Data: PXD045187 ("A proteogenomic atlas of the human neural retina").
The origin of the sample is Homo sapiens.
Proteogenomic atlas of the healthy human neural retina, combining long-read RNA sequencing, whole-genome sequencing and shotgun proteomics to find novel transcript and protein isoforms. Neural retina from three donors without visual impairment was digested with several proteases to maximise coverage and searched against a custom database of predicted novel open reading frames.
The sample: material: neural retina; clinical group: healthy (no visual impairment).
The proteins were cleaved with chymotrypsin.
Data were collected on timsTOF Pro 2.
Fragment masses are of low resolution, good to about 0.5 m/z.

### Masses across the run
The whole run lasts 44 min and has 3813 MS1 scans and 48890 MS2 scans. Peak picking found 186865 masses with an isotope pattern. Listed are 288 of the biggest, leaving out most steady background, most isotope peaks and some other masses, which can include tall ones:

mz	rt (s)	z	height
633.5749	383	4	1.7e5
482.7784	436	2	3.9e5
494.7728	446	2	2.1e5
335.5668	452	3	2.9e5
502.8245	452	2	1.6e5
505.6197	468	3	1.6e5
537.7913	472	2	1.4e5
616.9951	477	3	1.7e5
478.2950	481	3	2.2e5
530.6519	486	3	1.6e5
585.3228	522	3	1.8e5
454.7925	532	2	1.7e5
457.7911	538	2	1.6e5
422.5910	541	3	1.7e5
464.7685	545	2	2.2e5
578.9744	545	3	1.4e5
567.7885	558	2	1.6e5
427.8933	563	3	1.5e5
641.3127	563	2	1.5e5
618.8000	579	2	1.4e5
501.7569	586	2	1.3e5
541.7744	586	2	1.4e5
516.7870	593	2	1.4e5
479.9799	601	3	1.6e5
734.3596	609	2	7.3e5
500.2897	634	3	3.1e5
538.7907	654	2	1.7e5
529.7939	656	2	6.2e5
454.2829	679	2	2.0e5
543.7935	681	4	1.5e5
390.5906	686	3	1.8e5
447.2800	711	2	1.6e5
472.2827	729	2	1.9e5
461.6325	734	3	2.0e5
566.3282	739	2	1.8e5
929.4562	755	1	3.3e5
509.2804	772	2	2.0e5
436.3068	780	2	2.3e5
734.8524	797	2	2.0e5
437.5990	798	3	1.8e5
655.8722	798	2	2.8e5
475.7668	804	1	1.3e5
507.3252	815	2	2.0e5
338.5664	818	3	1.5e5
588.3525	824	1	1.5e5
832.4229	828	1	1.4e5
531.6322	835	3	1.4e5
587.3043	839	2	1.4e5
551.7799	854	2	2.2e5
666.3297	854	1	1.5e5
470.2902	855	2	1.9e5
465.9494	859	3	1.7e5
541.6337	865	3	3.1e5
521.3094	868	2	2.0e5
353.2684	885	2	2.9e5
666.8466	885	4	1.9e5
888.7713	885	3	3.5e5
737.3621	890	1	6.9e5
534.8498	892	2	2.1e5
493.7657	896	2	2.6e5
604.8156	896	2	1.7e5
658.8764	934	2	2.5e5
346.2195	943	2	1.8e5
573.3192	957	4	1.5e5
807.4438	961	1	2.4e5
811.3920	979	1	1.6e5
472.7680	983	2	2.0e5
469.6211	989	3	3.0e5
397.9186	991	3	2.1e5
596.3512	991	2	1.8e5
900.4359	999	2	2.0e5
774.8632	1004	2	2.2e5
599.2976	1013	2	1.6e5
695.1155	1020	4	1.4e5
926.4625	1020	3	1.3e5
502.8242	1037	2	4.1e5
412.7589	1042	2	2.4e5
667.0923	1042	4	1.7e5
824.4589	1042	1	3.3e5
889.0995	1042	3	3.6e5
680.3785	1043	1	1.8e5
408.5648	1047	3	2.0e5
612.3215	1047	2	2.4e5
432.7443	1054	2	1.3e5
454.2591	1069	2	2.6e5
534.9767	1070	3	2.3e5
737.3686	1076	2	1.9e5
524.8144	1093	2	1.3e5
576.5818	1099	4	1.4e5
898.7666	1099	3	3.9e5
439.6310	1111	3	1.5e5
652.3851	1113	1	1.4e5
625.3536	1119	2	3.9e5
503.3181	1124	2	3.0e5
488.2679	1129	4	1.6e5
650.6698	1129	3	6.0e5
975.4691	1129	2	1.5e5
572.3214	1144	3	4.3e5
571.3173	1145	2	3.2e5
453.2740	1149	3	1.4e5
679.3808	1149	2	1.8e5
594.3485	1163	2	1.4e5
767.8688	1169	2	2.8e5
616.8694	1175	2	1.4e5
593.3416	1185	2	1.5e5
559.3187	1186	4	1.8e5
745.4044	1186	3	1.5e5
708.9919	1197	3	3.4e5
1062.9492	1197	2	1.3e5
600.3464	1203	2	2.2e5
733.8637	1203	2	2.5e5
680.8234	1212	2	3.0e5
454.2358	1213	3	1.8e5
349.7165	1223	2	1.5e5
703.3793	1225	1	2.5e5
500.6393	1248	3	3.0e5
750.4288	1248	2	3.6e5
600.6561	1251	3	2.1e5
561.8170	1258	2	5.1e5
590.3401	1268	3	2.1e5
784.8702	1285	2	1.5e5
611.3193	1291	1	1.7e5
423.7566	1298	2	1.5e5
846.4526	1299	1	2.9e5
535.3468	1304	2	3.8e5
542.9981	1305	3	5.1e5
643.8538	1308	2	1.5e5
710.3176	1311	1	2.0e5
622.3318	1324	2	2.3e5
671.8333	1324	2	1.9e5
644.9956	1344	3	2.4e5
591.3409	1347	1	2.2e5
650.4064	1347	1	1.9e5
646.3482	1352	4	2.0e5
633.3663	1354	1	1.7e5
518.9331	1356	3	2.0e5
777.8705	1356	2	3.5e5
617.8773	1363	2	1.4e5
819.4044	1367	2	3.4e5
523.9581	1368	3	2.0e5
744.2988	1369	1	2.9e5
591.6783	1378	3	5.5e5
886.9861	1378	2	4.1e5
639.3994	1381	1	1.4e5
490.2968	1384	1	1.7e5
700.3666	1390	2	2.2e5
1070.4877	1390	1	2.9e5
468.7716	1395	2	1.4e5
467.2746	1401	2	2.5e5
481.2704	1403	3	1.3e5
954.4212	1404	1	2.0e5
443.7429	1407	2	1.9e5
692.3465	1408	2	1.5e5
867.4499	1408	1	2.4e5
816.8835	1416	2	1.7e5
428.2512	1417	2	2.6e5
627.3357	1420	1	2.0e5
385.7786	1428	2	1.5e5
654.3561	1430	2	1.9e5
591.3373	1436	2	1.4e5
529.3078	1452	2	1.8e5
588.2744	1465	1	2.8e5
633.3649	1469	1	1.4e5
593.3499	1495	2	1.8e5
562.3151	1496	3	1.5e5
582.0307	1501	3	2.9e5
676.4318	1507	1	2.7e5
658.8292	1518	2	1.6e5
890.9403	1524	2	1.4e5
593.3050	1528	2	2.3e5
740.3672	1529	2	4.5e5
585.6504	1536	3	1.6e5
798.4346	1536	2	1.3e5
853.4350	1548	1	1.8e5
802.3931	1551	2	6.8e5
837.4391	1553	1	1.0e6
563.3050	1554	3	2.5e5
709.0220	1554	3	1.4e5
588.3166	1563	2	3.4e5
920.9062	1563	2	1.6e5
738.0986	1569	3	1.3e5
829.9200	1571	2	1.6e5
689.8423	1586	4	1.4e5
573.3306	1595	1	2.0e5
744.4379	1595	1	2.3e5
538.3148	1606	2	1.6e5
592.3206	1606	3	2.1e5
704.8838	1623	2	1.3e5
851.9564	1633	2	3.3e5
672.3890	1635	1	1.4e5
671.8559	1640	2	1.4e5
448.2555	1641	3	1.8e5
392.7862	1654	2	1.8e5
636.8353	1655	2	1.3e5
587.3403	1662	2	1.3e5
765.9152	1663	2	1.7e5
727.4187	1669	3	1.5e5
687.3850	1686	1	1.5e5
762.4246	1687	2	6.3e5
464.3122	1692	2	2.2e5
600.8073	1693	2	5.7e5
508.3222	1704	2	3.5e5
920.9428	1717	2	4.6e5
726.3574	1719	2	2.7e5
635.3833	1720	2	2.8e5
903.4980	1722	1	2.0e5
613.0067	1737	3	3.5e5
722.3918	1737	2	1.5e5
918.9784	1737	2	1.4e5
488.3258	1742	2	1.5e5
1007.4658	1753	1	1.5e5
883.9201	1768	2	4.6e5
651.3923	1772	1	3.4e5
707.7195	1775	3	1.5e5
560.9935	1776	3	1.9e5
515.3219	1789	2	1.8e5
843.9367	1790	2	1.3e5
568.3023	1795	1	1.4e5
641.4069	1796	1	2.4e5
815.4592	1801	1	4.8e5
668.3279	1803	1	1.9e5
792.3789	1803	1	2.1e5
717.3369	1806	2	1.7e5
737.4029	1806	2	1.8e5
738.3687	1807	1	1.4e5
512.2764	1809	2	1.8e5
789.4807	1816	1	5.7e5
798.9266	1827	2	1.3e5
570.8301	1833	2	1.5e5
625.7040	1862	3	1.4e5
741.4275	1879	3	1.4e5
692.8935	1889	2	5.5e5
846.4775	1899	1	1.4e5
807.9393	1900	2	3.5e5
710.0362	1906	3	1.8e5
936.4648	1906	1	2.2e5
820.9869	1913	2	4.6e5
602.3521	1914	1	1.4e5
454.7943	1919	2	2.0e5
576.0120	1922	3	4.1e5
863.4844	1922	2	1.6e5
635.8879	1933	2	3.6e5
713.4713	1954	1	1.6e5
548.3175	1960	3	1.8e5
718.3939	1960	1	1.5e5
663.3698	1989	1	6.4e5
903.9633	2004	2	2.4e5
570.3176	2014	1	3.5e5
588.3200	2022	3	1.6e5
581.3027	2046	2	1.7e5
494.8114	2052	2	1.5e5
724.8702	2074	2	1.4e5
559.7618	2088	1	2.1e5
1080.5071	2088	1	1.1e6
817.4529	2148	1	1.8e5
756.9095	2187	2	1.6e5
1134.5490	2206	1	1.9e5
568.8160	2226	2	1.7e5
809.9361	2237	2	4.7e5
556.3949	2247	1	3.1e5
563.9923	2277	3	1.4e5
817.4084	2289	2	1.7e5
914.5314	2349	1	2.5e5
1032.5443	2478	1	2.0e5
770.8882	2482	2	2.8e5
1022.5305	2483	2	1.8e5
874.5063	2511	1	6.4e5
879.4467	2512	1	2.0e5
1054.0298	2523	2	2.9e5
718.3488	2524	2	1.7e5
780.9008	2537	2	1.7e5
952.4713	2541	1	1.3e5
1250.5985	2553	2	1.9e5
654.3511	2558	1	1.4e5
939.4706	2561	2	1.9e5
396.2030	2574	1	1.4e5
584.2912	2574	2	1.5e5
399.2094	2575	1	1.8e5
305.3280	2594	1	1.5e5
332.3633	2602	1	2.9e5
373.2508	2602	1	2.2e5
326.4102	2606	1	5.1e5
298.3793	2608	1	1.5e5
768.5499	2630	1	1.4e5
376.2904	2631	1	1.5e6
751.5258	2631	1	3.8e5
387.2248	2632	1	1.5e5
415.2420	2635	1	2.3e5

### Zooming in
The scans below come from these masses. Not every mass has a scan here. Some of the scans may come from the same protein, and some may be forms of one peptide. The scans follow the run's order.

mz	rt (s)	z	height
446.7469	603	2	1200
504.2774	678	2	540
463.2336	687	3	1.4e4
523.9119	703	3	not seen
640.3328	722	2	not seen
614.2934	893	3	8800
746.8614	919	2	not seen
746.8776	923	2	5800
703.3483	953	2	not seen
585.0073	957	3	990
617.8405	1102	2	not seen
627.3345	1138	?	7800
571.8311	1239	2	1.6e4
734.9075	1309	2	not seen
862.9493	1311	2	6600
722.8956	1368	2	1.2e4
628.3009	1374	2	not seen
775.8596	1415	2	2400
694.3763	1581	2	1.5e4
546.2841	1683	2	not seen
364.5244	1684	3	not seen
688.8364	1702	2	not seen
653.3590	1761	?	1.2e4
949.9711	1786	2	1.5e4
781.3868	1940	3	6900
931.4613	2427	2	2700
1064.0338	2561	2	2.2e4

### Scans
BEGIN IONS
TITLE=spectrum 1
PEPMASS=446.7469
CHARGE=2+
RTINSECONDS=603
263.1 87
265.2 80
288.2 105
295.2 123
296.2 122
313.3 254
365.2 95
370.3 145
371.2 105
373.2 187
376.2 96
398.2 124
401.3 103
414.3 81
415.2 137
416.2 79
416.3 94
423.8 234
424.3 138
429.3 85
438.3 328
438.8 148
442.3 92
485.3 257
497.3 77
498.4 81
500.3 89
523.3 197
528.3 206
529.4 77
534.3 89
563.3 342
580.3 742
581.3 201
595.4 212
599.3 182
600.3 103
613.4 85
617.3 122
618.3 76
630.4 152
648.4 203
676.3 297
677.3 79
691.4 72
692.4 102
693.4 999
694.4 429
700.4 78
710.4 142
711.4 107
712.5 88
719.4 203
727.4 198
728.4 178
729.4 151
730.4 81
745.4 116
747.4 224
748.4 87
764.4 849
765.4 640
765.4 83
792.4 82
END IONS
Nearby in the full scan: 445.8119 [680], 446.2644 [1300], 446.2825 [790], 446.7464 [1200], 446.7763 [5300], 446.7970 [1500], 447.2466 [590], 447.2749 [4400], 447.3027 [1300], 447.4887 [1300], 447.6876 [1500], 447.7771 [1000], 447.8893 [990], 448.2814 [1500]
Assignment: KAIGKDNF - firm, 99%
From: Dihydropyrimidinase-related protein 3 (DPYSL3, Q14195)
Peak labels:
263.1,y2-NH3
295.2,b3-H2O
313.3,b3
370.3,b4
498.4,b5
523.3,y4
563.3,y5-NH3
580.3,y5
581.3,y5 13C
595.4,b6-H2O
613.4,b6
676.3,y6-NH3
677.3,y6-NH3 13C
693.4,y6
694.4,y6 13C
710.4,b7-NH3
727.4,b7
747.4,y7-NH3
748.4,y7-NH3 13C
764.4,y7

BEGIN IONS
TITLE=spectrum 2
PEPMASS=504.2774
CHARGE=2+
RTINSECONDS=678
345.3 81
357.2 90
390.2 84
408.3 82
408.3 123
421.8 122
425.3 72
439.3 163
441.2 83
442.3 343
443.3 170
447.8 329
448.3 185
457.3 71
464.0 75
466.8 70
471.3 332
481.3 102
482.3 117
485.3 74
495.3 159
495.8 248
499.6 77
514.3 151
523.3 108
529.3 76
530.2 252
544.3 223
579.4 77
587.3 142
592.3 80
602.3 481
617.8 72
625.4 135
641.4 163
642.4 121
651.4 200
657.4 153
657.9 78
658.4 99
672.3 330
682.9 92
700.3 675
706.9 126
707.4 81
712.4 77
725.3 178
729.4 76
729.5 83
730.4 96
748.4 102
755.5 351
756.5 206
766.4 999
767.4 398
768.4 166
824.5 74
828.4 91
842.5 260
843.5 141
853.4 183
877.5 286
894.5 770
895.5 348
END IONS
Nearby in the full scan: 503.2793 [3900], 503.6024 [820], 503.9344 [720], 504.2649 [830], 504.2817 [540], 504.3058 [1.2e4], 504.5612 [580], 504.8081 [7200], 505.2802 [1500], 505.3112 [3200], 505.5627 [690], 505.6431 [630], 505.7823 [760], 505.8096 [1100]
Assignment: IKDKGVNSF - firm, 99%
From: Dihydropyrimidinase-related protein 3 (DPYSL3, Q14195)
Peak labels:
357.2,b3
447.8,y8++
457.3,a4
485.3,b4
495.3,parent-H2O++
523.3,y5
641.4,b6
651.4,y6
748.4,y7-H2O
755.5,b7
756.5,b7 13C
766.4,y7
767.4,y7 13C
824.5,b8-H2O
842.5,b8
843.5,b8 13C
877.5,y8-NH3
894.5,y8
895.5,y8 13C

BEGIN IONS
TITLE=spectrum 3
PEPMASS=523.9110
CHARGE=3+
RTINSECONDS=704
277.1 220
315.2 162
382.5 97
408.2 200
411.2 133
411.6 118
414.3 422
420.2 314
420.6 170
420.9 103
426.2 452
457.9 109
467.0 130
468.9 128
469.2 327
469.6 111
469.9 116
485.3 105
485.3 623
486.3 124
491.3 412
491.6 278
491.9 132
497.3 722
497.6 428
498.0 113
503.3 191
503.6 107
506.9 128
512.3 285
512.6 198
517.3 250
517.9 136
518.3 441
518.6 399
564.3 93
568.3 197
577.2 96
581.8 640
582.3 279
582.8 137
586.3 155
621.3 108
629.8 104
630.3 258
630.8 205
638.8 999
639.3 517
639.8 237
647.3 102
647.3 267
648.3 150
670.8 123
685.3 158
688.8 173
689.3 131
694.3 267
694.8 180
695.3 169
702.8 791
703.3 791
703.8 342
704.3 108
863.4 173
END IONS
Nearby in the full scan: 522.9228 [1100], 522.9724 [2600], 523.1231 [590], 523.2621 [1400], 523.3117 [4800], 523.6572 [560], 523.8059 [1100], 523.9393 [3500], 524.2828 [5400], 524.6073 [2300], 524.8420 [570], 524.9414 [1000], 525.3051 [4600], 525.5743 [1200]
Assignment: DKAVATGKM[Oxidation]DENQF - firm, 99%
From: Dihydropyrimidinase-related protein 3 (DPYSL3, Q14195) (or a close relative)
Peak labels:
315.2,b3
408.2,y3
414.3,b4
426.2,b12+++
469.2,b13+++
485.3,b5
486.3,b5 13C
517.3,b10++
518.3,parent-H2O+++
568.3,b6-H2O
581.8,b11++
586.3,b6
638.8,b12++
702.8,b13++

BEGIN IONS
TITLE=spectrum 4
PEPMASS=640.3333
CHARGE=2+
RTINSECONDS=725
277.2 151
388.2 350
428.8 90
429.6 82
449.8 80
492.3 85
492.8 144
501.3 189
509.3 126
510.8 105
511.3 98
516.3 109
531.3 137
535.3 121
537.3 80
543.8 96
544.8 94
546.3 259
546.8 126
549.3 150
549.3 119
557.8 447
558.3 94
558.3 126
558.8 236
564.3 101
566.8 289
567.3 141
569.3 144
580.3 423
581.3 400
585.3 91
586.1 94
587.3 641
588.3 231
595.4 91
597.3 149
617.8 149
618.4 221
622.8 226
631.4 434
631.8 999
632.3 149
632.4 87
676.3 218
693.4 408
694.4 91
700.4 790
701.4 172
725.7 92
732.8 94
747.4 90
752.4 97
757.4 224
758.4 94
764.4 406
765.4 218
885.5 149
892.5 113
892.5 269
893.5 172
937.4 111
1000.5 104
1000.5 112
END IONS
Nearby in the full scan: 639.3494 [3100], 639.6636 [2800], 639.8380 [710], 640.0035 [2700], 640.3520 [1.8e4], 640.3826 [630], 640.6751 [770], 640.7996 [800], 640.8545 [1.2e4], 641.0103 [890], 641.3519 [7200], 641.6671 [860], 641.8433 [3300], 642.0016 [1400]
Relative to scan 1, this peptide measures about 387.17 Da heavier. Recurring here: scan 1's y5, y6 and y7. Shifted by that mass: that scan's b3 to 700.4 (b7 here), b4 to 757.4 (b8 here), b5 to 885.5 (b9 here), b6 to 1000.5 (b10 here).
Assignment: STAQKAIGKDNF - firm, 99%
From: Dihydropyrimidinase-related protein 3 (DPYSL3, Q14195)
Peak labels:
388.2,b4
510.8,y9++
516.3,b5
546.3,y10++
557.8,b11++
569.3,b6-H2O
580.3,y5
587.3,b6
588.3,b6 13C
631.4,parent-H2O++
676.3,y6-NH3
693.4,y6
694.4,y6 13C
700.4,b7
701.4,b7 13C
747.4,y7-NH3
757.4,b8
758.4,b8 13C
764.4,y7
765.4,y7 13C
885.5,b9
892.5,y8
893.5,y8 13C
1000.5,b10

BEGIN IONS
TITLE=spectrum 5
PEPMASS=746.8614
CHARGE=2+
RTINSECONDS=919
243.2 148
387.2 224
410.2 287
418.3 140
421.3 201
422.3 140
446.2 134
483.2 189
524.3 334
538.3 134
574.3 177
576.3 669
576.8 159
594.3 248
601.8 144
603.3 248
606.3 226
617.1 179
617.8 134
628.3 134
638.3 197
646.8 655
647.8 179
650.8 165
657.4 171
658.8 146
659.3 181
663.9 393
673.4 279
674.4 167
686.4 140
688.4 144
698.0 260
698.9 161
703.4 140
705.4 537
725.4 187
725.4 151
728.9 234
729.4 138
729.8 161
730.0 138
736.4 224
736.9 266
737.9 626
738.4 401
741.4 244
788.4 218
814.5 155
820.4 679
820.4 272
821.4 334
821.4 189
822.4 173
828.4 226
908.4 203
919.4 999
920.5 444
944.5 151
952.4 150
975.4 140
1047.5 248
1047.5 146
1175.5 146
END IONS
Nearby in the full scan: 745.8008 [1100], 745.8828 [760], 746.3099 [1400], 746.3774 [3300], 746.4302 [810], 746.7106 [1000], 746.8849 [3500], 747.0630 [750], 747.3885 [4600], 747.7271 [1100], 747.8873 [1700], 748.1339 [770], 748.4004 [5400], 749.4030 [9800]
Assignment: SLSGTQVDEGVRSAS - firm, 99%
From: Dihydropyrimidinase-related protein 3 (DPYSL3, Q14195)
Peak labels:
418.3,a5
446.2,b5
524.3,y10++
574.3,b6
576.3,y6
603.3,y12++
646.8,y13++
673.4,b7
688.4,y7-NH3
703.4,y14++
705.4,y7
737.9,parent-H2O++
788.4,b8
820.4,y8
919.4,y9
920.5,y9 13C
1047.5,y10

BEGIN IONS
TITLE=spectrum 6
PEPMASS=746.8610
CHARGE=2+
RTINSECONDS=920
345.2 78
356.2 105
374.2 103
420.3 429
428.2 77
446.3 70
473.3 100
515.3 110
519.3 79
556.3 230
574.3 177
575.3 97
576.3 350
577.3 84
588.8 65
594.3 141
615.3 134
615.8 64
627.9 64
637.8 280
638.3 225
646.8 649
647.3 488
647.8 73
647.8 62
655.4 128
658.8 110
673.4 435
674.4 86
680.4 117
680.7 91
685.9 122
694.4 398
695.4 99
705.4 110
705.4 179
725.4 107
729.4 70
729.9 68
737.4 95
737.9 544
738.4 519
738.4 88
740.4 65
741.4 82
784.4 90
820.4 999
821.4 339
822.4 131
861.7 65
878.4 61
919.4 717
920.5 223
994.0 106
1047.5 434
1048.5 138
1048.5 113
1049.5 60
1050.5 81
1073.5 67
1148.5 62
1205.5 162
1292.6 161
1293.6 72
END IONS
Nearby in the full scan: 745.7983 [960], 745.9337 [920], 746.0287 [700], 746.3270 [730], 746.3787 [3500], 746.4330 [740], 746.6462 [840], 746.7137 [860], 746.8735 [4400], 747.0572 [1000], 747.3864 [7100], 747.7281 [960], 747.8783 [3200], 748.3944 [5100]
The same precursor as scan 5 and at about the same time. The peaks in common include scan 5's b6, b7, y6, y7, y8, y9, y10 and y13++.
Assignment: SLSGTQVDEGVRSAS - firm, 99%
From: Dihydropyrimidinase-related protein 3 (DPYSL3, Q14195)
Peak labels:
345.2,b4
420.3,y4
428.2,b5-H2O
446.3,b5
515.3,y10-H2O++
519.3,y5
556.3,b6-H2O
574.3,b6
576.3,y6
577.3,y6 13C
594.3,y12-H2O++
615.3,b12++
637.8,y13-H2O++
646.8,y13++
655.4,b7-H2O
658.8,b13++
673.4,b7
674.4,b7 13C
694.4,b14++ or y14-H2O++
705.4,y7
737.9,parent-H2O++
820.4,y8
821.4,y8 13C
919.4,y9
920.5,y9 13C
1047.5,y10
1048.5,y10 13C
1073.5,b11
1148.5,y11
1205.5,y12
1292.6,y13
1293.6,y13 13C

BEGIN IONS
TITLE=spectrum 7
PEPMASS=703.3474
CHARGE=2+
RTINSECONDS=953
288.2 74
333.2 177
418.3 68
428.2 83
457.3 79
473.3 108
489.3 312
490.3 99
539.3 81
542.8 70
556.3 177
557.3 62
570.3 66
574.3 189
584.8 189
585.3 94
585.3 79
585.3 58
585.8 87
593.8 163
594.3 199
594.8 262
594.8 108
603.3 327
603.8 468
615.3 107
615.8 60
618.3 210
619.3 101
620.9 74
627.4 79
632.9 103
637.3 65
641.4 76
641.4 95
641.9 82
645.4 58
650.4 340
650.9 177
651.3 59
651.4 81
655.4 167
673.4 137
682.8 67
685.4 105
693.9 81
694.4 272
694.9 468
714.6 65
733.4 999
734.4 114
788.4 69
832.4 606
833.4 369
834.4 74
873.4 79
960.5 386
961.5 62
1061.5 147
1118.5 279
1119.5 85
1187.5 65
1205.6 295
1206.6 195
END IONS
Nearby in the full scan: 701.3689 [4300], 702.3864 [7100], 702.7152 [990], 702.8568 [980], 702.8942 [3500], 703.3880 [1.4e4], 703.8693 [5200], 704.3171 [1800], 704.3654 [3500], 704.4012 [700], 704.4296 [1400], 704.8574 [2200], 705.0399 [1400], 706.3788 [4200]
Relative to scan 6, the neutral mass is about 87.03 Da lighter. The peaks in common include that scan's b6, b7 and b12++. Shifted by that mass: scan 6's y4 to 333.2 (y3 here), y6 to 489.3 (y5 here), y7 to 618.3 (y6 here), y8 to 733.4 (y7 here), y9 to 832.4 (y8 here).
Assignment: SLSGTQVDEGVRSA - firm, 99%
From: Dihydropyrimidinase-related protein 3 (DPYSL3, Q14195)
Peak labels:
288.2,b3
333.2,y3
418.3,a5
428.2,b5-H2O
489.3,y5
490.3,y5 13C
556.3,b6-H2O
574.3,b6
594.3,y12-H2O++
603.3,y12++
615.3,b12++
618.3,y6
619.3,y6 13C
645.4,a7
655.4,b7-H2O
673.4,b7
694.4,parent-H2O++
733.4,y7
734.4,y7 13C
788.4,b8
832.4,y8
833.4,y8 13C
960.5,y9
961.5,y9 13C
1061.5,y10
1118.5,y11
1119.5,y11 13C
1187.5,y12-H2O
1205.6,y12
1206.6,y12 13C

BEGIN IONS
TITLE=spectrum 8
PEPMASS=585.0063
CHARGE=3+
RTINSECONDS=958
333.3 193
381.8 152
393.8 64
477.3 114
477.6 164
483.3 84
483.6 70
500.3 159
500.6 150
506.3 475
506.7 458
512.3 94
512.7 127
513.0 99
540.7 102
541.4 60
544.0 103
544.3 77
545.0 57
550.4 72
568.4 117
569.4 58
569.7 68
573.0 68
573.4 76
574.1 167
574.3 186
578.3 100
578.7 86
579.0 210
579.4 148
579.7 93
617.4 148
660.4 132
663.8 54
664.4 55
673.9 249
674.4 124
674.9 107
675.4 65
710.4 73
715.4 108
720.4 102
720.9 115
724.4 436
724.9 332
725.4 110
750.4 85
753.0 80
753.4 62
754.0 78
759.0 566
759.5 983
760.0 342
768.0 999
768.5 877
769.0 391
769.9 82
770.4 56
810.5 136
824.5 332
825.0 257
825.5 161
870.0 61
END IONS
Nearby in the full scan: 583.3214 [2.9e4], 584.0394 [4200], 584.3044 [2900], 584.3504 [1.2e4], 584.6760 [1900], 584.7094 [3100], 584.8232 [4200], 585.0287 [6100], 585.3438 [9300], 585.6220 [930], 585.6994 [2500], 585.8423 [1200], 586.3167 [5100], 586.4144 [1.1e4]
Assignment: KRIVAPPGGRSNITSLS - firm, 99%
From: Dihydropyrimidinase-related protein 3 (DPYSL3, Q14195)
Peak labels:
333.3,b6++
381.8,b7++
568.4,b5
569.4,b5 13C
617.4,b12++ or y6-NH3
673.9,b13++
724.4,b14++
759.0,b15-H2O++
768.0,b15++
824.5,b16++

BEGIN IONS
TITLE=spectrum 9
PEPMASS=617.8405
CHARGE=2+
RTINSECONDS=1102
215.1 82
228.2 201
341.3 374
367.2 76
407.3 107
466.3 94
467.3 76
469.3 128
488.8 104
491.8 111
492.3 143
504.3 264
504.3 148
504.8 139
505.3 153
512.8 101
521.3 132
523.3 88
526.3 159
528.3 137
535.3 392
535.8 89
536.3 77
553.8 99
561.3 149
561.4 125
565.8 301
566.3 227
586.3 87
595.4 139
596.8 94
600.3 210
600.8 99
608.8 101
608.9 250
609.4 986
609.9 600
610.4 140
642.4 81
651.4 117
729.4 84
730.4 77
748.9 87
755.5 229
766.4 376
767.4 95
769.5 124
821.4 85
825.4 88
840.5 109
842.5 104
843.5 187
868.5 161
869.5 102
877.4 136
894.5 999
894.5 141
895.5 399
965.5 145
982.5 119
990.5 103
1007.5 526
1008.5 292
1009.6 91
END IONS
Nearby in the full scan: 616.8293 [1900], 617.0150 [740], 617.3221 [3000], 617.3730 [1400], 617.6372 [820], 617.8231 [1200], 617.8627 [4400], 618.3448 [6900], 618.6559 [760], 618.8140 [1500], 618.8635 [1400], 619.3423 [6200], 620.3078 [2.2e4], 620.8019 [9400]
Compared with scan 2, this peptide measures about 227.13 Da heavier. Recurring here: scan 2's y5, y6, y7 and y8. Moved by the same mass: scan 2's b6 to 868.5 (b8 here), b7 to 982.5 (b9 here).
Assignment: NLIKDKGVNSF - firm, 99%
From: Dihydropyrimidinase-related protein 3 (DPYSL3, Q14195)
Peak labels:
228.2,b2
341.3,b3
367.2,y3
466.3,y4
469.3,b4
504.3,y9++
523.3,y5
535.3,b10++
566.3,b5-H2O
608.9,parent-H2O++
651.4,y6
766.4,y7
767.4,y7 13C
769.5,b7
868.5,b8
869.5,b8 13C
877.4,y8-NH3
894.5,y8
965.5,b9-NH3
982.5,b9
990.5,y9-NH3
1007.5,y9
1008.5,y9 13C

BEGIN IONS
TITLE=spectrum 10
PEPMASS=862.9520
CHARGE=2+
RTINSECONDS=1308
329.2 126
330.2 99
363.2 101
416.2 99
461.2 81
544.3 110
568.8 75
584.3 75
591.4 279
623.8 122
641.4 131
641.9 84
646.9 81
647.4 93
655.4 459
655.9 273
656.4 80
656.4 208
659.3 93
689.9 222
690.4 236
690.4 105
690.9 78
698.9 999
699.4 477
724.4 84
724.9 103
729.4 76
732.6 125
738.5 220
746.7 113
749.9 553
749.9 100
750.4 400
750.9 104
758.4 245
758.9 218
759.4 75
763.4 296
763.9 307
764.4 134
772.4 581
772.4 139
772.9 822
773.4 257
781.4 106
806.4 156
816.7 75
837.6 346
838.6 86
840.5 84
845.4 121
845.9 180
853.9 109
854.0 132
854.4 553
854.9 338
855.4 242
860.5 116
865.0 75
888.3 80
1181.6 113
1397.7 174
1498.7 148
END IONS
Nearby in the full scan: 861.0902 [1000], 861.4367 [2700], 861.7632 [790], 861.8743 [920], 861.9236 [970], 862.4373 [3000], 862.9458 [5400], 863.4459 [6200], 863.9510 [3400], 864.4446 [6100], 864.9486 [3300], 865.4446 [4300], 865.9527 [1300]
Assignment: LIKGGRIVNDDQSFY - firm, 99%
From: Dihydropyrimidinase-related protein 3 (DPYSL3, Q14195)
Peak labels:
329.2,y2
416.2,y3
544.3,y4
655.4,b12++
659.3,y5
698.9,b13++
738.5,b7
749.9,y13++
772.4,b14++
806.4,y14++
837.6,b8
838.6,b8 13C
854.0,parent-H2O++
888.3,y7
1181.6,b11
1498.7,y13

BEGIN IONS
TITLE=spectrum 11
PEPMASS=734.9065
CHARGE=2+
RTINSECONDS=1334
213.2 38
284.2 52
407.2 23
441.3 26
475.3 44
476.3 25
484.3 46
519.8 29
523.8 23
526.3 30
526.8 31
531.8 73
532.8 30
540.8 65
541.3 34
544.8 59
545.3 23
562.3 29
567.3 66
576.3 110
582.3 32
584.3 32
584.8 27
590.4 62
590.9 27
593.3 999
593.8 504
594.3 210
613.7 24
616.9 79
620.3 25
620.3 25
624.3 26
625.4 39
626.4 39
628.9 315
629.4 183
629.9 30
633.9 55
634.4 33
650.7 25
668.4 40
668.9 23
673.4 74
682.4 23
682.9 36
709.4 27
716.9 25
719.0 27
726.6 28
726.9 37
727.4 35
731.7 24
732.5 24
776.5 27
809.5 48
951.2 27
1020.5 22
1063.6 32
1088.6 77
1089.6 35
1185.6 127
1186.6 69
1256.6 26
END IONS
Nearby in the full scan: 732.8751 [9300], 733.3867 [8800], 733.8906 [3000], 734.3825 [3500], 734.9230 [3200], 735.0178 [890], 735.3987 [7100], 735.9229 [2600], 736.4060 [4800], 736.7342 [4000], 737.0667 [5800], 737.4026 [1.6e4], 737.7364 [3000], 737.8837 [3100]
Assignment: IVAPPGGRSNITSLS - firm, 99%
From: Dihydropyrimidinase-related protein 3 (DPYSL3, Q14195)
Peak labels:
213.2,b2
284.2,b3
407.2,y4
544.8,y11++
593.3,y12++
628.9,y13++
634.4,y6
1088.6,y11
1089.6,y11 13C
1185.6,y12
1186.6,y12 13C
1256.6,y13

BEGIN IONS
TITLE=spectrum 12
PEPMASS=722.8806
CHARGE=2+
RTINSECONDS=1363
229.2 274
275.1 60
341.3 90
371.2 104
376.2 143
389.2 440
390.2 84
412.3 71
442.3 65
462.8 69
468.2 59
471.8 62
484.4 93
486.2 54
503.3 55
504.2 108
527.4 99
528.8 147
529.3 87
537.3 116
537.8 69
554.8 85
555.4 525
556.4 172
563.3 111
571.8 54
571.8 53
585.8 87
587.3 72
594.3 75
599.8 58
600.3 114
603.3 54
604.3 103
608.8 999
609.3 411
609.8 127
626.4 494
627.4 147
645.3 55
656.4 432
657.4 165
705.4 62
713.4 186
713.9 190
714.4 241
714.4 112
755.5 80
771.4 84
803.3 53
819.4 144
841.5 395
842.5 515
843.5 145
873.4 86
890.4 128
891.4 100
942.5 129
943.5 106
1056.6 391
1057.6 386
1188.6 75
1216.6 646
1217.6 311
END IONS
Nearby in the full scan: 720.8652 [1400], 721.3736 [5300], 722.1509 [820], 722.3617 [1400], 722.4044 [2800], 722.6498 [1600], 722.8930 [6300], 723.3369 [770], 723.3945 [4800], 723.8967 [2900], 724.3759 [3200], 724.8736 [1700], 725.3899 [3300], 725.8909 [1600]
Assignment: RAITIASQTNC[Carbamidomethyl]PL - firm, 99%
From: Dihydropyrimidinase-related protein 3 (DPYSL3, Q14195)
Peak labels:
229.2,y2
341.3,b3
371.2,y3-H2O
389.2,y3
390.2,y3 13C
442.3,b4
471.8,b9++
486.2,y4-NH3
503.3,y4
527.4,a5
528.8,b10++
537.3,b5-H2O
555.4,b5
556.4,b5 13C
587.3,y5-NH3
604.3,y5
608.8,b11++
626.4,b6
627.4,b6 13C
713.4,b7
713.9,parent-H2O++
819.4,y7
841.5,b8
873.4,y8-NH3
890.4,y8
942.5,b9
1056.6,b10
1188.6,a11
1216.6,b11
1217.6,y11

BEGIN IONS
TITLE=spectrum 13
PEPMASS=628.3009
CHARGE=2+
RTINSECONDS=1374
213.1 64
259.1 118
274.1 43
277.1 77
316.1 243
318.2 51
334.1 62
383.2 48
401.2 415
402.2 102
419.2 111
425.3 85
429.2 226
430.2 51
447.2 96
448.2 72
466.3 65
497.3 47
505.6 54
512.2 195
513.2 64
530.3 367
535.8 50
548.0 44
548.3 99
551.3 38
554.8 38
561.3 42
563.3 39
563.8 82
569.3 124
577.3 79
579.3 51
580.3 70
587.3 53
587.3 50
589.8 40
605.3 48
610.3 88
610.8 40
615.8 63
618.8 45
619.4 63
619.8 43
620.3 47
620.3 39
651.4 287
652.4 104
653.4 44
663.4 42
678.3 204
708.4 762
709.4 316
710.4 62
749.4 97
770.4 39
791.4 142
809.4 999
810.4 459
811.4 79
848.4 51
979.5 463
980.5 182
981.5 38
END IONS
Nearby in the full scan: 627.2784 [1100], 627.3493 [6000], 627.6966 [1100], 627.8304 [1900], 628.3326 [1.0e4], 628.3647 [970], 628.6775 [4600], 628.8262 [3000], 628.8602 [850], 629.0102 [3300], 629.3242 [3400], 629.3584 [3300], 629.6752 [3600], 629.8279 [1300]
Assignment: EM[Oxidation]GITGPEGHVL - firm, 99%
From: Dihydropyrimidinase-related protein 3 (DPYSL3, Q14195)
Peak labels:
213.1,y2-H2O
259.1,b2-H2O
277.1,b2
316.1,b3-H2O
334.1,b3
419.2,a4
425.3,y4
429.2,b4-H2O
447.2,b4
530.3,b5-H2O
548.3,b5
563.8,y11++
577.3,a6
587.3,b6-H2O
605.3,b6
619.4,parent-H2O++
651.4,y6
652.4,y6 13C
708.4,y7
709.4,y7 13C
791.4,y8-H2O
809.4,y8
810.4,y8 13C
979.5,y10
980.5,y10 13C

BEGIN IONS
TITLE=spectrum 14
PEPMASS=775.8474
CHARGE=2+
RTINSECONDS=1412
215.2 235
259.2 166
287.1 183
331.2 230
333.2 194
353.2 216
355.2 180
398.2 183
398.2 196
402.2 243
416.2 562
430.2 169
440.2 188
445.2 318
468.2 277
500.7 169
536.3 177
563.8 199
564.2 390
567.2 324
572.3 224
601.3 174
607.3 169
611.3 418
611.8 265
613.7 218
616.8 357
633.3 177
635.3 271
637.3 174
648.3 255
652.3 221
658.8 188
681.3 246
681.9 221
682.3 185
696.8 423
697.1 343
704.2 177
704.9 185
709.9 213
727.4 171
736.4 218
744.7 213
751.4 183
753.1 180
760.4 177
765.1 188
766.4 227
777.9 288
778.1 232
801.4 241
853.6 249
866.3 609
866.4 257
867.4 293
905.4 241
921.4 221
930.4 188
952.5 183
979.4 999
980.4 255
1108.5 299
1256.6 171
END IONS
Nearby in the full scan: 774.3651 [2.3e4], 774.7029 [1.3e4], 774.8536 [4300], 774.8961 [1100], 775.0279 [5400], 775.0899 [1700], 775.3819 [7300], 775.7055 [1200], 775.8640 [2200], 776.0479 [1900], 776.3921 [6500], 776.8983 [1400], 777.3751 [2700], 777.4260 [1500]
Assignment: ASGDLQLSGSAHC[Carbamidomethyl]TF - good, 90%
From: Dihydropyrimidinase-related protein 3 (DPYSL3, Q14195)
Peak labels:
331.2,b4
416.2,a5
564.2,y4
572.3,b6
611.3,y11++
635.3,y5
696.8,y13++
801.4,a9
866.3,y8
979.4,y9
980.4,y9 13C
1256.6,a13

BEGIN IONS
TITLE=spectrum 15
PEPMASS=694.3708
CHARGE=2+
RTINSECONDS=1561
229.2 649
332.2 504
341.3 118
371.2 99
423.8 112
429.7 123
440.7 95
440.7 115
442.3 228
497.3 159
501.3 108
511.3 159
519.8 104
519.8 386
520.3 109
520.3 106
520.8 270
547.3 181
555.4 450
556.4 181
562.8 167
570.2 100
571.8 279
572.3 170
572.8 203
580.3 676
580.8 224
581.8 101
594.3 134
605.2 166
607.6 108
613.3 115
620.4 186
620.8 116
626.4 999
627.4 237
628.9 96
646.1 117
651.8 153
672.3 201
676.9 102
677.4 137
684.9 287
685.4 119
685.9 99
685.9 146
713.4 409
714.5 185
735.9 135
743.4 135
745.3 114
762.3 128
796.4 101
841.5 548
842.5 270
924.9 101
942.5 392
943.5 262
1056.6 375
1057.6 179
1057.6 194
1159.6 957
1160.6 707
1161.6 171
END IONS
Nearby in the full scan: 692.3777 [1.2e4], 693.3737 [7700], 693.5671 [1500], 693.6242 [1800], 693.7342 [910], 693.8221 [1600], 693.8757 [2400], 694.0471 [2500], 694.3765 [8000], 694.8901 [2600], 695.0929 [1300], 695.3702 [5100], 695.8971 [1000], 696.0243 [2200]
Relative to scan 12, the neutral mass is about 57.02 Da lighter. Recurring here: that scan's b4, b5, b6, b7, b8, b9, b10 and y2. Shifted by that mass, divided by the ion's charge: that scan's b11 to 1159.6, b11++ to 580.3, y3 to 332.2, y5 to 547.3, y7 to 762.3.
Assignment: RAITIASQTNCPL - firm, 99%
From: Dihydropyrimidinase-related protein 3 (DPYSL3, Q14195)
Peak labels:
229.2,y2
332.2,y3
341.3,b3
442.3,b4
547.3,y5
555.4,b5
556.4,b5 13C
580.3,b11++
626.4,b6
627.4,b6 13C
685.4,parent-H2O++
713.4,b7
714.5,b7 13C
745.3,y7-NH3
762.3,y7
841.5,b8
842.5,b8 13C
942.5,b9
943.5,b9 13C
1056.6,b10
1057.6,b10 13C
1159.6,b11
1160.6,y11
1161.6,y11 13C

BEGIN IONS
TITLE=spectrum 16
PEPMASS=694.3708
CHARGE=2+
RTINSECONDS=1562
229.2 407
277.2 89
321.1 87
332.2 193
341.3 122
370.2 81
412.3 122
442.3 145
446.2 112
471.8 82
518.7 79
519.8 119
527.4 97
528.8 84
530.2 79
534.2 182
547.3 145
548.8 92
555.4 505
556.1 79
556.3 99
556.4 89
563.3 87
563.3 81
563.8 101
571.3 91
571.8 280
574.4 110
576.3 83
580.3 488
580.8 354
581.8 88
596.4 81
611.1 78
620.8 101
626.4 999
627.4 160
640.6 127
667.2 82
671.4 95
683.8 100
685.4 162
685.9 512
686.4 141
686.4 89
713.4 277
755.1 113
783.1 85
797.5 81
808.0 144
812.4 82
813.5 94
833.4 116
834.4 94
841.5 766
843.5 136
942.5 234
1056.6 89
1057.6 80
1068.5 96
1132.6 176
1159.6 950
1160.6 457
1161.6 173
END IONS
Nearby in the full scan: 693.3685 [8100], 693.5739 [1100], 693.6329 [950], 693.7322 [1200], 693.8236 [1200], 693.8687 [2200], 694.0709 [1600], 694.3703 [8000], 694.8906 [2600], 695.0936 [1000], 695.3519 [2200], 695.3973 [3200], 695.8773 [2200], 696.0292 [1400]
Same precursor as scan 15 and at about the same time. Recurring here: that scan's b9, b10, b11, b11++, y2, y3, y5 and y11.
Assignment: RAITIASQTNCPL - firm, 99%
From: Dihydropyrimidinase-related protein 3 (DPYSL3, Q14195)
Peak labels:
229.2,y2
332.2,y3
341.3,b3
442.3,b4
446.2,y4
527.4,a5
530.2,y5-NH3
547.3,y5
555.4,b5
580.3,b11++
626.4,b6
627.4,b6 13C
685.4,parent-H2O++
713.4,b7
813.5,a8
833.4,y8
841.5,b8
942.5,b9
1056.6,b10
1159.6,b11
1160.6,y11
1161.6,y11 13C

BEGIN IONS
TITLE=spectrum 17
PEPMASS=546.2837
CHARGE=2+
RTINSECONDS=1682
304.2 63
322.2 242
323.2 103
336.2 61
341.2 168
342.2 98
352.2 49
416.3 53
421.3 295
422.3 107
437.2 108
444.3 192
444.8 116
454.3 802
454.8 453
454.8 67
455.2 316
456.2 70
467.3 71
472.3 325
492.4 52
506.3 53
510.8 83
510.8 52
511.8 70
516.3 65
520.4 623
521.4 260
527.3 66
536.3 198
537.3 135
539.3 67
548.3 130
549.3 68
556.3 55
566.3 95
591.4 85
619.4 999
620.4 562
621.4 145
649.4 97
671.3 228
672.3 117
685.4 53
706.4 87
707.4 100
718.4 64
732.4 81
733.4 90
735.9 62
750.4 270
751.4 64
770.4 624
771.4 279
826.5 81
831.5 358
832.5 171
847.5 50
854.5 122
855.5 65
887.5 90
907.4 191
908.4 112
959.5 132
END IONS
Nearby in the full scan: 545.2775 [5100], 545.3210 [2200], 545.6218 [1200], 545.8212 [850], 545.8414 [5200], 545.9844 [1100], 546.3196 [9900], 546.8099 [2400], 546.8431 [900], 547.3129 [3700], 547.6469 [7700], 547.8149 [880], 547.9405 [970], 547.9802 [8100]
Assignment: ALHVDITHW - firm, 99%
From: Dihydropyrimidinase-related protein 3 (DPYSL3, Q14195)
Peak labels:
304.2,b3-H2O
322.2,b3
336.2,y5++
342.2,y2
421.3,b4
422.3,b4 13C
454.3,y7++
510.8,y8++
536.3,b5
556.3,y4
649.4,b6
671.3,y5
672.3,y5 13C
732.4,b7-H2O
750.4,b7
751.4,b7 13C
770.4,y6
771.4,y6 13C
887.5,b8
907.4,y7
908.4,y7 13C

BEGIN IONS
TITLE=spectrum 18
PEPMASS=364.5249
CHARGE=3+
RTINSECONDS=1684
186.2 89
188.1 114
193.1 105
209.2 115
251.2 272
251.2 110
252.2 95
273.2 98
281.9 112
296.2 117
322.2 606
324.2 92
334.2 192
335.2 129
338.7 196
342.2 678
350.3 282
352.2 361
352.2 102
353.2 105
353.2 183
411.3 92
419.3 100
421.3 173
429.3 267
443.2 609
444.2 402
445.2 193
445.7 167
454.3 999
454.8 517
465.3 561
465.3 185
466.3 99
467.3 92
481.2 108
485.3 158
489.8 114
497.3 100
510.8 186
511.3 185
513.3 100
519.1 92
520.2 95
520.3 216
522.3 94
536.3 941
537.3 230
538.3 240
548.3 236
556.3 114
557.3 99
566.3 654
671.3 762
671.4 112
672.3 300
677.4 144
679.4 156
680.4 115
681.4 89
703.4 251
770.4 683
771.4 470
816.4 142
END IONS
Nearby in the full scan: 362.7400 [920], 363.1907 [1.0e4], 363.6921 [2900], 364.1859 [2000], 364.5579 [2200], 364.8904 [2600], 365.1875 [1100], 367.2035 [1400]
Same neutral mass as scan 17, at another charge and at about the same time. The peaks in common include scan 17's b4, b5, y2, y4, y5, y6, y7++ and y8++.
Assignment: ALHVDITHW - firm, 99%
From: Dihydropyrimidinase-related protein 3 (DPYSL3, Q14195)
Peak labels:
322.2,b3
324.2,y2-H2O
342.2,y2
421.3,b4
443.2,y3
454.3,y7++
510.8,y8++
536.3,b5
537.3,b5 13C
556.3,y4
671.3,y5
770.4,y6

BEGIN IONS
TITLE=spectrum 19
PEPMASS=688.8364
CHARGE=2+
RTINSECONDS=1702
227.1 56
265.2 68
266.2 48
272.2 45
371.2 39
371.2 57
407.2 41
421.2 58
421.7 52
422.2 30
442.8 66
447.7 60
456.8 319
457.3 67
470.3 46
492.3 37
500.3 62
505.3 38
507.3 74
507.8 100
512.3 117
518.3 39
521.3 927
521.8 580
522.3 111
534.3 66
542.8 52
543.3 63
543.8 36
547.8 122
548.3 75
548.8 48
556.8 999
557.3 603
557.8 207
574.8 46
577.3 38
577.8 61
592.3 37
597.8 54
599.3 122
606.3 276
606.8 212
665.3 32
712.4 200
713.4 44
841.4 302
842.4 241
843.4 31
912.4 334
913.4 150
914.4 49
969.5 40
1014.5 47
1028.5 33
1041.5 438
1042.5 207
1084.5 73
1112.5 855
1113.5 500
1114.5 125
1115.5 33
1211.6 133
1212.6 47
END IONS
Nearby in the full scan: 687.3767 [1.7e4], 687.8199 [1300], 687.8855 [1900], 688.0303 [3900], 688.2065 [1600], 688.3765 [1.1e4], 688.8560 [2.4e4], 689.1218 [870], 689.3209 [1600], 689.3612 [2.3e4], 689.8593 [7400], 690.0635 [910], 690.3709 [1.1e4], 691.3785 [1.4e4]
Assignment: SRPEELEAEAVF - firm, 99%
From: Dihydropyrimidinase-related protein 3 (DPYSL3, Q14195) (or a close relative)
Peak labels:
227.1,b2-NH3
265.2,y2
456.8,b8++
470.3,b4
512.3,b9-H2O++
518.3,y5-H2O
521.3,b9++
547.8,b10-H2O++
556.8,b10++
599.3,b5
606.3,b11++
665.3,y6
712.4,b6
713.4,b6 13C
841.4,b7
912.4,b8
913.4,b8 13C
1041.5,b9
1042.5,b9 13C
1084.5,a10
1112.5,b10
1113.5,b10 13C
1211.6,b11
1212.6,b11 13C

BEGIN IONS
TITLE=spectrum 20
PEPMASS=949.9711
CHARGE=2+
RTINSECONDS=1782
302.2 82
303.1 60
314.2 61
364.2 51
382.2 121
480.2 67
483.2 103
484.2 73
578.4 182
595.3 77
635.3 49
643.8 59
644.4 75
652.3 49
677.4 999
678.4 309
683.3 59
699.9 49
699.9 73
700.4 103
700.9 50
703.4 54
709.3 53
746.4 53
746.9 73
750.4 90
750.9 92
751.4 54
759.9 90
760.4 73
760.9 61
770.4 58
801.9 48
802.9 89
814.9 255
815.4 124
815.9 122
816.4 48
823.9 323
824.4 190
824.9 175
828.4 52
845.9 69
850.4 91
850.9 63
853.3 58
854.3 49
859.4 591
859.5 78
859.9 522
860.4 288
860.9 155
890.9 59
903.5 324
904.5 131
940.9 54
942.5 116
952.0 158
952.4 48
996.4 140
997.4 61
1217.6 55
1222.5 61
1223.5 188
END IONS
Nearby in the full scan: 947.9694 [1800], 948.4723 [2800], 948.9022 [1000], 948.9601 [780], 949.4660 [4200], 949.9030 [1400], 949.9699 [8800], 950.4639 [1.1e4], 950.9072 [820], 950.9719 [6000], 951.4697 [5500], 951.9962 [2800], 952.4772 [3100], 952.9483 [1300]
Assignment: IIDHVVPEPESSLTEAY - firm, 99%
From: Dihydropyrimidinase-related protein 3 (DPYSL3, Q14195)
Peak labels:
314.2,a3
364.2,y3-H2O
382.2,y3
483.2,y4
578.4,b5
677.4,b6
678.4,b6 13C
683.3,y6
770.4,y7
823.9,b15++
859.4,b16++
903.5,b8
904.5,b8 13C
996.4,y9
997.4,y9 13C
1222.5,y11

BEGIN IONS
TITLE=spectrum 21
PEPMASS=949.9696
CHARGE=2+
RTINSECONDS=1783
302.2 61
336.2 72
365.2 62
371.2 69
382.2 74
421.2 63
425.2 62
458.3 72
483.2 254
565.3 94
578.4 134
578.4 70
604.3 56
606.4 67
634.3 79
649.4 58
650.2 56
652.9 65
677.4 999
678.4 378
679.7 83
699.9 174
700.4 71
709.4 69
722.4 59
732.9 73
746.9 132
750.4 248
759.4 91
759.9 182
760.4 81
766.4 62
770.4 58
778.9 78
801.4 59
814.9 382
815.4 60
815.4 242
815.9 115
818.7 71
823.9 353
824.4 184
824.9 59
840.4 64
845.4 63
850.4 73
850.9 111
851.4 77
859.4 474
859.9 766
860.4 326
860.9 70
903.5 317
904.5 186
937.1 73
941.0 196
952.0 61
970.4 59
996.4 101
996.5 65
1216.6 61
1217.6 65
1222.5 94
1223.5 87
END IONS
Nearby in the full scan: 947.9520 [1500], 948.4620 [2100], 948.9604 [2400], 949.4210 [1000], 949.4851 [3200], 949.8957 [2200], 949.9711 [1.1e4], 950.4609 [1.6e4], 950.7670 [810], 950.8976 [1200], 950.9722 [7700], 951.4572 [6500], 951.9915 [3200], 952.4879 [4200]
The same precursor as scan 20 and at about the same time. The peaks in common include that scan's b8, b15++, b16++, y3, y4, y7, y9 and y11.
Assignment: IIDHVVPEPESSLTEAY - firm, 99%
From: Dihydropyrimidinase-related protein 3 (DPYSL3, Q14195)
Peak labels:
365.2,y3-NH3
382.2,y3
483.2,y4
565.3,b10++
578.4,b5
649.4,a6
677.4,b6
678.4,b6 13C
759.4,b14++
770.4,y7
823.9,b15++
859.4,b16++
903.5,b8
904.5,b8 13C
941.0,parent-H2O++
996.4,y9
1216.6,b11
1222.5,y11
1223.5,y11 13C

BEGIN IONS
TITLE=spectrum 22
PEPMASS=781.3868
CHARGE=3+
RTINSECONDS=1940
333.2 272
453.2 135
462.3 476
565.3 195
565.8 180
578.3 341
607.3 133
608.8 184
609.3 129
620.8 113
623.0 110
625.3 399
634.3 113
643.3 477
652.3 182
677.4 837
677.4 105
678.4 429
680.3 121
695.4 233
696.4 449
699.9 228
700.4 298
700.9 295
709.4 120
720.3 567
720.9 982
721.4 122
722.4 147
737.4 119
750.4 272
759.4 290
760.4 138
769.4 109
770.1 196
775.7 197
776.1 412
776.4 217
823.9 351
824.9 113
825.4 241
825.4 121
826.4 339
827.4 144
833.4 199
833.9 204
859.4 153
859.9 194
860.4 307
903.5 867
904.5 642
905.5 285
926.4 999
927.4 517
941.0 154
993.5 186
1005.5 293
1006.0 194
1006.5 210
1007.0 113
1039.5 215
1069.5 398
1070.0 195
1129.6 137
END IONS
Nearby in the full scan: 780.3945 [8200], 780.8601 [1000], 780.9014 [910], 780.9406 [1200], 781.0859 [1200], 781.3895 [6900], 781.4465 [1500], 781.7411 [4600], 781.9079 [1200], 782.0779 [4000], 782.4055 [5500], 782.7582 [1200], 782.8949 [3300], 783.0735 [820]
Against scan 20, the neutral mass is about 443.21 Da heavier. Shared peaks include that scan's b5, b6, b8, b15++ and b16++. Moved by the same mass: that scan's y3 to 825.4 (y6 here), y4 to 926.4 (y7 here).
Assignment: IIDHVVPEPESSLTEAYEKW - firm, 99%
From: Dihydropyrimidinase-related protein 3 (DPYSL3, Q14195)
Peak labels:
333.2,y2
462.3,y3
565.3,b10++
578.3,b5
607.3,y10++ or y4-H2O
608.8,b11++
625.3,y4
643.3,b12-H2O++
652.3,b12++
677.4,b6
696.4,y5
720.3,y12++
750.4,b14-H2O++
759.4,b14++
823.9,b15++
825.4,y6
833.4,y14++
859.4,b16++
903.5,b8
904.5,b8 13C
926.4,y7
927.4,y7 13C
941.0,b17++
1005.5,b18++
1039.5,y8
1069.5,b19++
1129.6,b10

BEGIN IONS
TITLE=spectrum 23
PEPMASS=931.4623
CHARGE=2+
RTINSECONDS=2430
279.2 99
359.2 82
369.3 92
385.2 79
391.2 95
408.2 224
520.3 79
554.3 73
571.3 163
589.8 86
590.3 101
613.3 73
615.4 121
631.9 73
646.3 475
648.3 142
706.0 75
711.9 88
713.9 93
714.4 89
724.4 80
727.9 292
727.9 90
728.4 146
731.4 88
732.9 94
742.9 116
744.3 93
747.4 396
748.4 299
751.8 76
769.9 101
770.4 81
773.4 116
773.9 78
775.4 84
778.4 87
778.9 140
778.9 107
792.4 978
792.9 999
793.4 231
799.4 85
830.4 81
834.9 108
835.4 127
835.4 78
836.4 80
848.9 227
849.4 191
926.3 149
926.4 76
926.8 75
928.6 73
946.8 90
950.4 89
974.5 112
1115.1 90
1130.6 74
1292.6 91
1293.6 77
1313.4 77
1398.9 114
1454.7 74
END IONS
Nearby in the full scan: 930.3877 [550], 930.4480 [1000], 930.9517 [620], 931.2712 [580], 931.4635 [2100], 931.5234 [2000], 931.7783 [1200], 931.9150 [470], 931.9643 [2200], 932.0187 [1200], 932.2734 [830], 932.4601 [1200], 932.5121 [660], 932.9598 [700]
Assignment: KDLYQVSNTELYEIF - firm, 99%
From: Dihydropyrimidinase-related protein 3 (DPYSL3, Q14195)
Peak labels:
279.2,y2
391.2,y3-NH3
408.2,y3
520.3,b4
554.3,y4-NH3
571.3,y4
589.8,b10++
646.3,b11++
648.3,b5
727.9,b12++
747.4,b6
792.4,b13++
848.9,b14++
1454.7,b12

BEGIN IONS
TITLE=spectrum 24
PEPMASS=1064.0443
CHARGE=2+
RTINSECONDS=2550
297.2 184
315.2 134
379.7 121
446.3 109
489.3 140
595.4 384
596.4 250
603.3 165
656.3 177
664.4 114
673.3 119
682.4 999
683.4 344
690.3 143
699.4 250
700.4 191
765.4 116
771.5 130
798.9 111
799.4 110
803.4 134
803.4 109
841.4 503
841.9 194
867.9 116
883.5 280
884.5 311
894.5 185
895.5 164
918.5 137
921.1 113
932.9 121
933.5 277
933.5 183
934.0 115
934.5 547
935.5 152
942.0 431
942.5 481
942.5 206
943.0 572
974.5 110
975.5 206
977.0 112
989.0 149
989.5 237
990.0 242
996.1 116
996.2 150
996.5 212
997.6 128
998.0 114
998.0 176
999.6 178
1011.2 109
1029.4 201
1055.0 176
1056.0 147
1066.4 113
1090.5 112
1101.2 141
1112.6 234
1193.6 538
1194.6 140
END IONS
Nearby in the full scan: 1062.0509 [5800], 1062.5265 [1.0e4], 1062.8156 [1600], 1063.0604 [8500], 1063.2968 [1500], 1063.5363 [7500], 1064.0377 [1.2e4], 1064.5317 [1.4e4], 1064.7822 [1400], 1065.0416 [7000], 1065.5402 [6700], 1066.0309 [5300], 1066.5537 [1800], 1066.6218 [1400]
Assignment: VTSPPLSPDPTTPDYINSLL - good, 90%
From: Dihydropyrimidinase-related protein 3 (DPYSL3, Q14195)
Peak labels:
446.3,y4
595.4,b6
664.4,b7-H2O
682.4,b7
683.4,b7 13C
894.5,b9
934.5,y8
935.5,y8 13C
1055.0,parent-H2O++
1193.6,b12
1194.6,b12 13C

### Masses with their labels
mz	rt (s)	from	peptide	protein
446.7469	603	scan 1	KAIGKDNF	DPYSL3
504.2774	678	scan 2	IKDKGVNSF	DPYSL3
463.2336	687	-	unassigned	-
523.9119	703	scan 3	DKAVATGKM[Oxidation]DENQF	DPYSL3 (or a close relative)
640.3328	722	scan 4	STAQKAIGKDNF	DPYSL3
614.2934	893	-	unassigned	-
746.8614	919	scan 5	SLSGTQVDEGVRSAS	DPYSL3
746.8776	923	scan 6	SLSGTQVDEGVRSAS	DPYSL3
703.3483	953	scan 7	SLSGTQVDEGVRSA	DPYSL3
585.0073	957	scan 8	KRIVAPPGGRSNITSLS	DPYSL3
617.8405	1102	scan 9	NLIKDKGVNSF	DPYSL3
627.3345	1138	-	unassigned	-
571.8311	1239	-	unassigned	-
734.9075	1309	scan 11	IVAPPGGRSNITSLS	DPYSL3
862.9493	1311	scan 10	LIKGGRIVNDDQSFY	DPYSL3
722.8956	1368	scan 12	RAITIASQTNC[Carbamidomethyl]PL	DPYSL3
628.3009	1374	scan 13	EM[Oxidation]GITGPEGHVL	DPYSL3
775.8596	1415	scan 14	ASGDLQLSGSAHC[Carbamidomethyl]TF	DPYSL3
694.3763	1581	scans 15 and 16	RAITIASQTNCPL	DPYSL3
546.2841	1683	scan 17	ALHVDITHW	DPYSL3
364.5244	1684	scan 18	ALHVDITHW	DPYSL3
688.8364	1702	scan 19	SRPEELEAEAVF	DPYSL3 (or a close relative)
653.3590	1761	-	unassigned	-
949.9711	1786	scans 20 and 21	IIDHVVPEPESSLTEAY	DPYSL3
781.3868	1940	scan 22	IIDHVVPEPESSLTEAYEKW	DPYSL3
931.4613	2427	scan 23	KDLYQVSNTELYEIF	DPYSL3
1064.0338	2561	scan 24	VTSPPLSPDPTTPDYINSLL	DPYSL3

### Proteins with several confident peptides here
- Scans 1, 2, 3, 4, 5, 6, 7, 8, 9, 10, 11, 12, 13, 14, 15, 16, 17, 18, 19, 20, 21, 22, 23 and 24: 19 peptides of Dihydropyrimidinase-related protein 3 (DPYSL3, Q14195). These scans cover residues 18-32, 104-123, 136-144, 154-164, 171-185, 214-250, 302-348, 367-380 and 539-570 of its 570 residues. 2 of the peptides could also come from a close relative.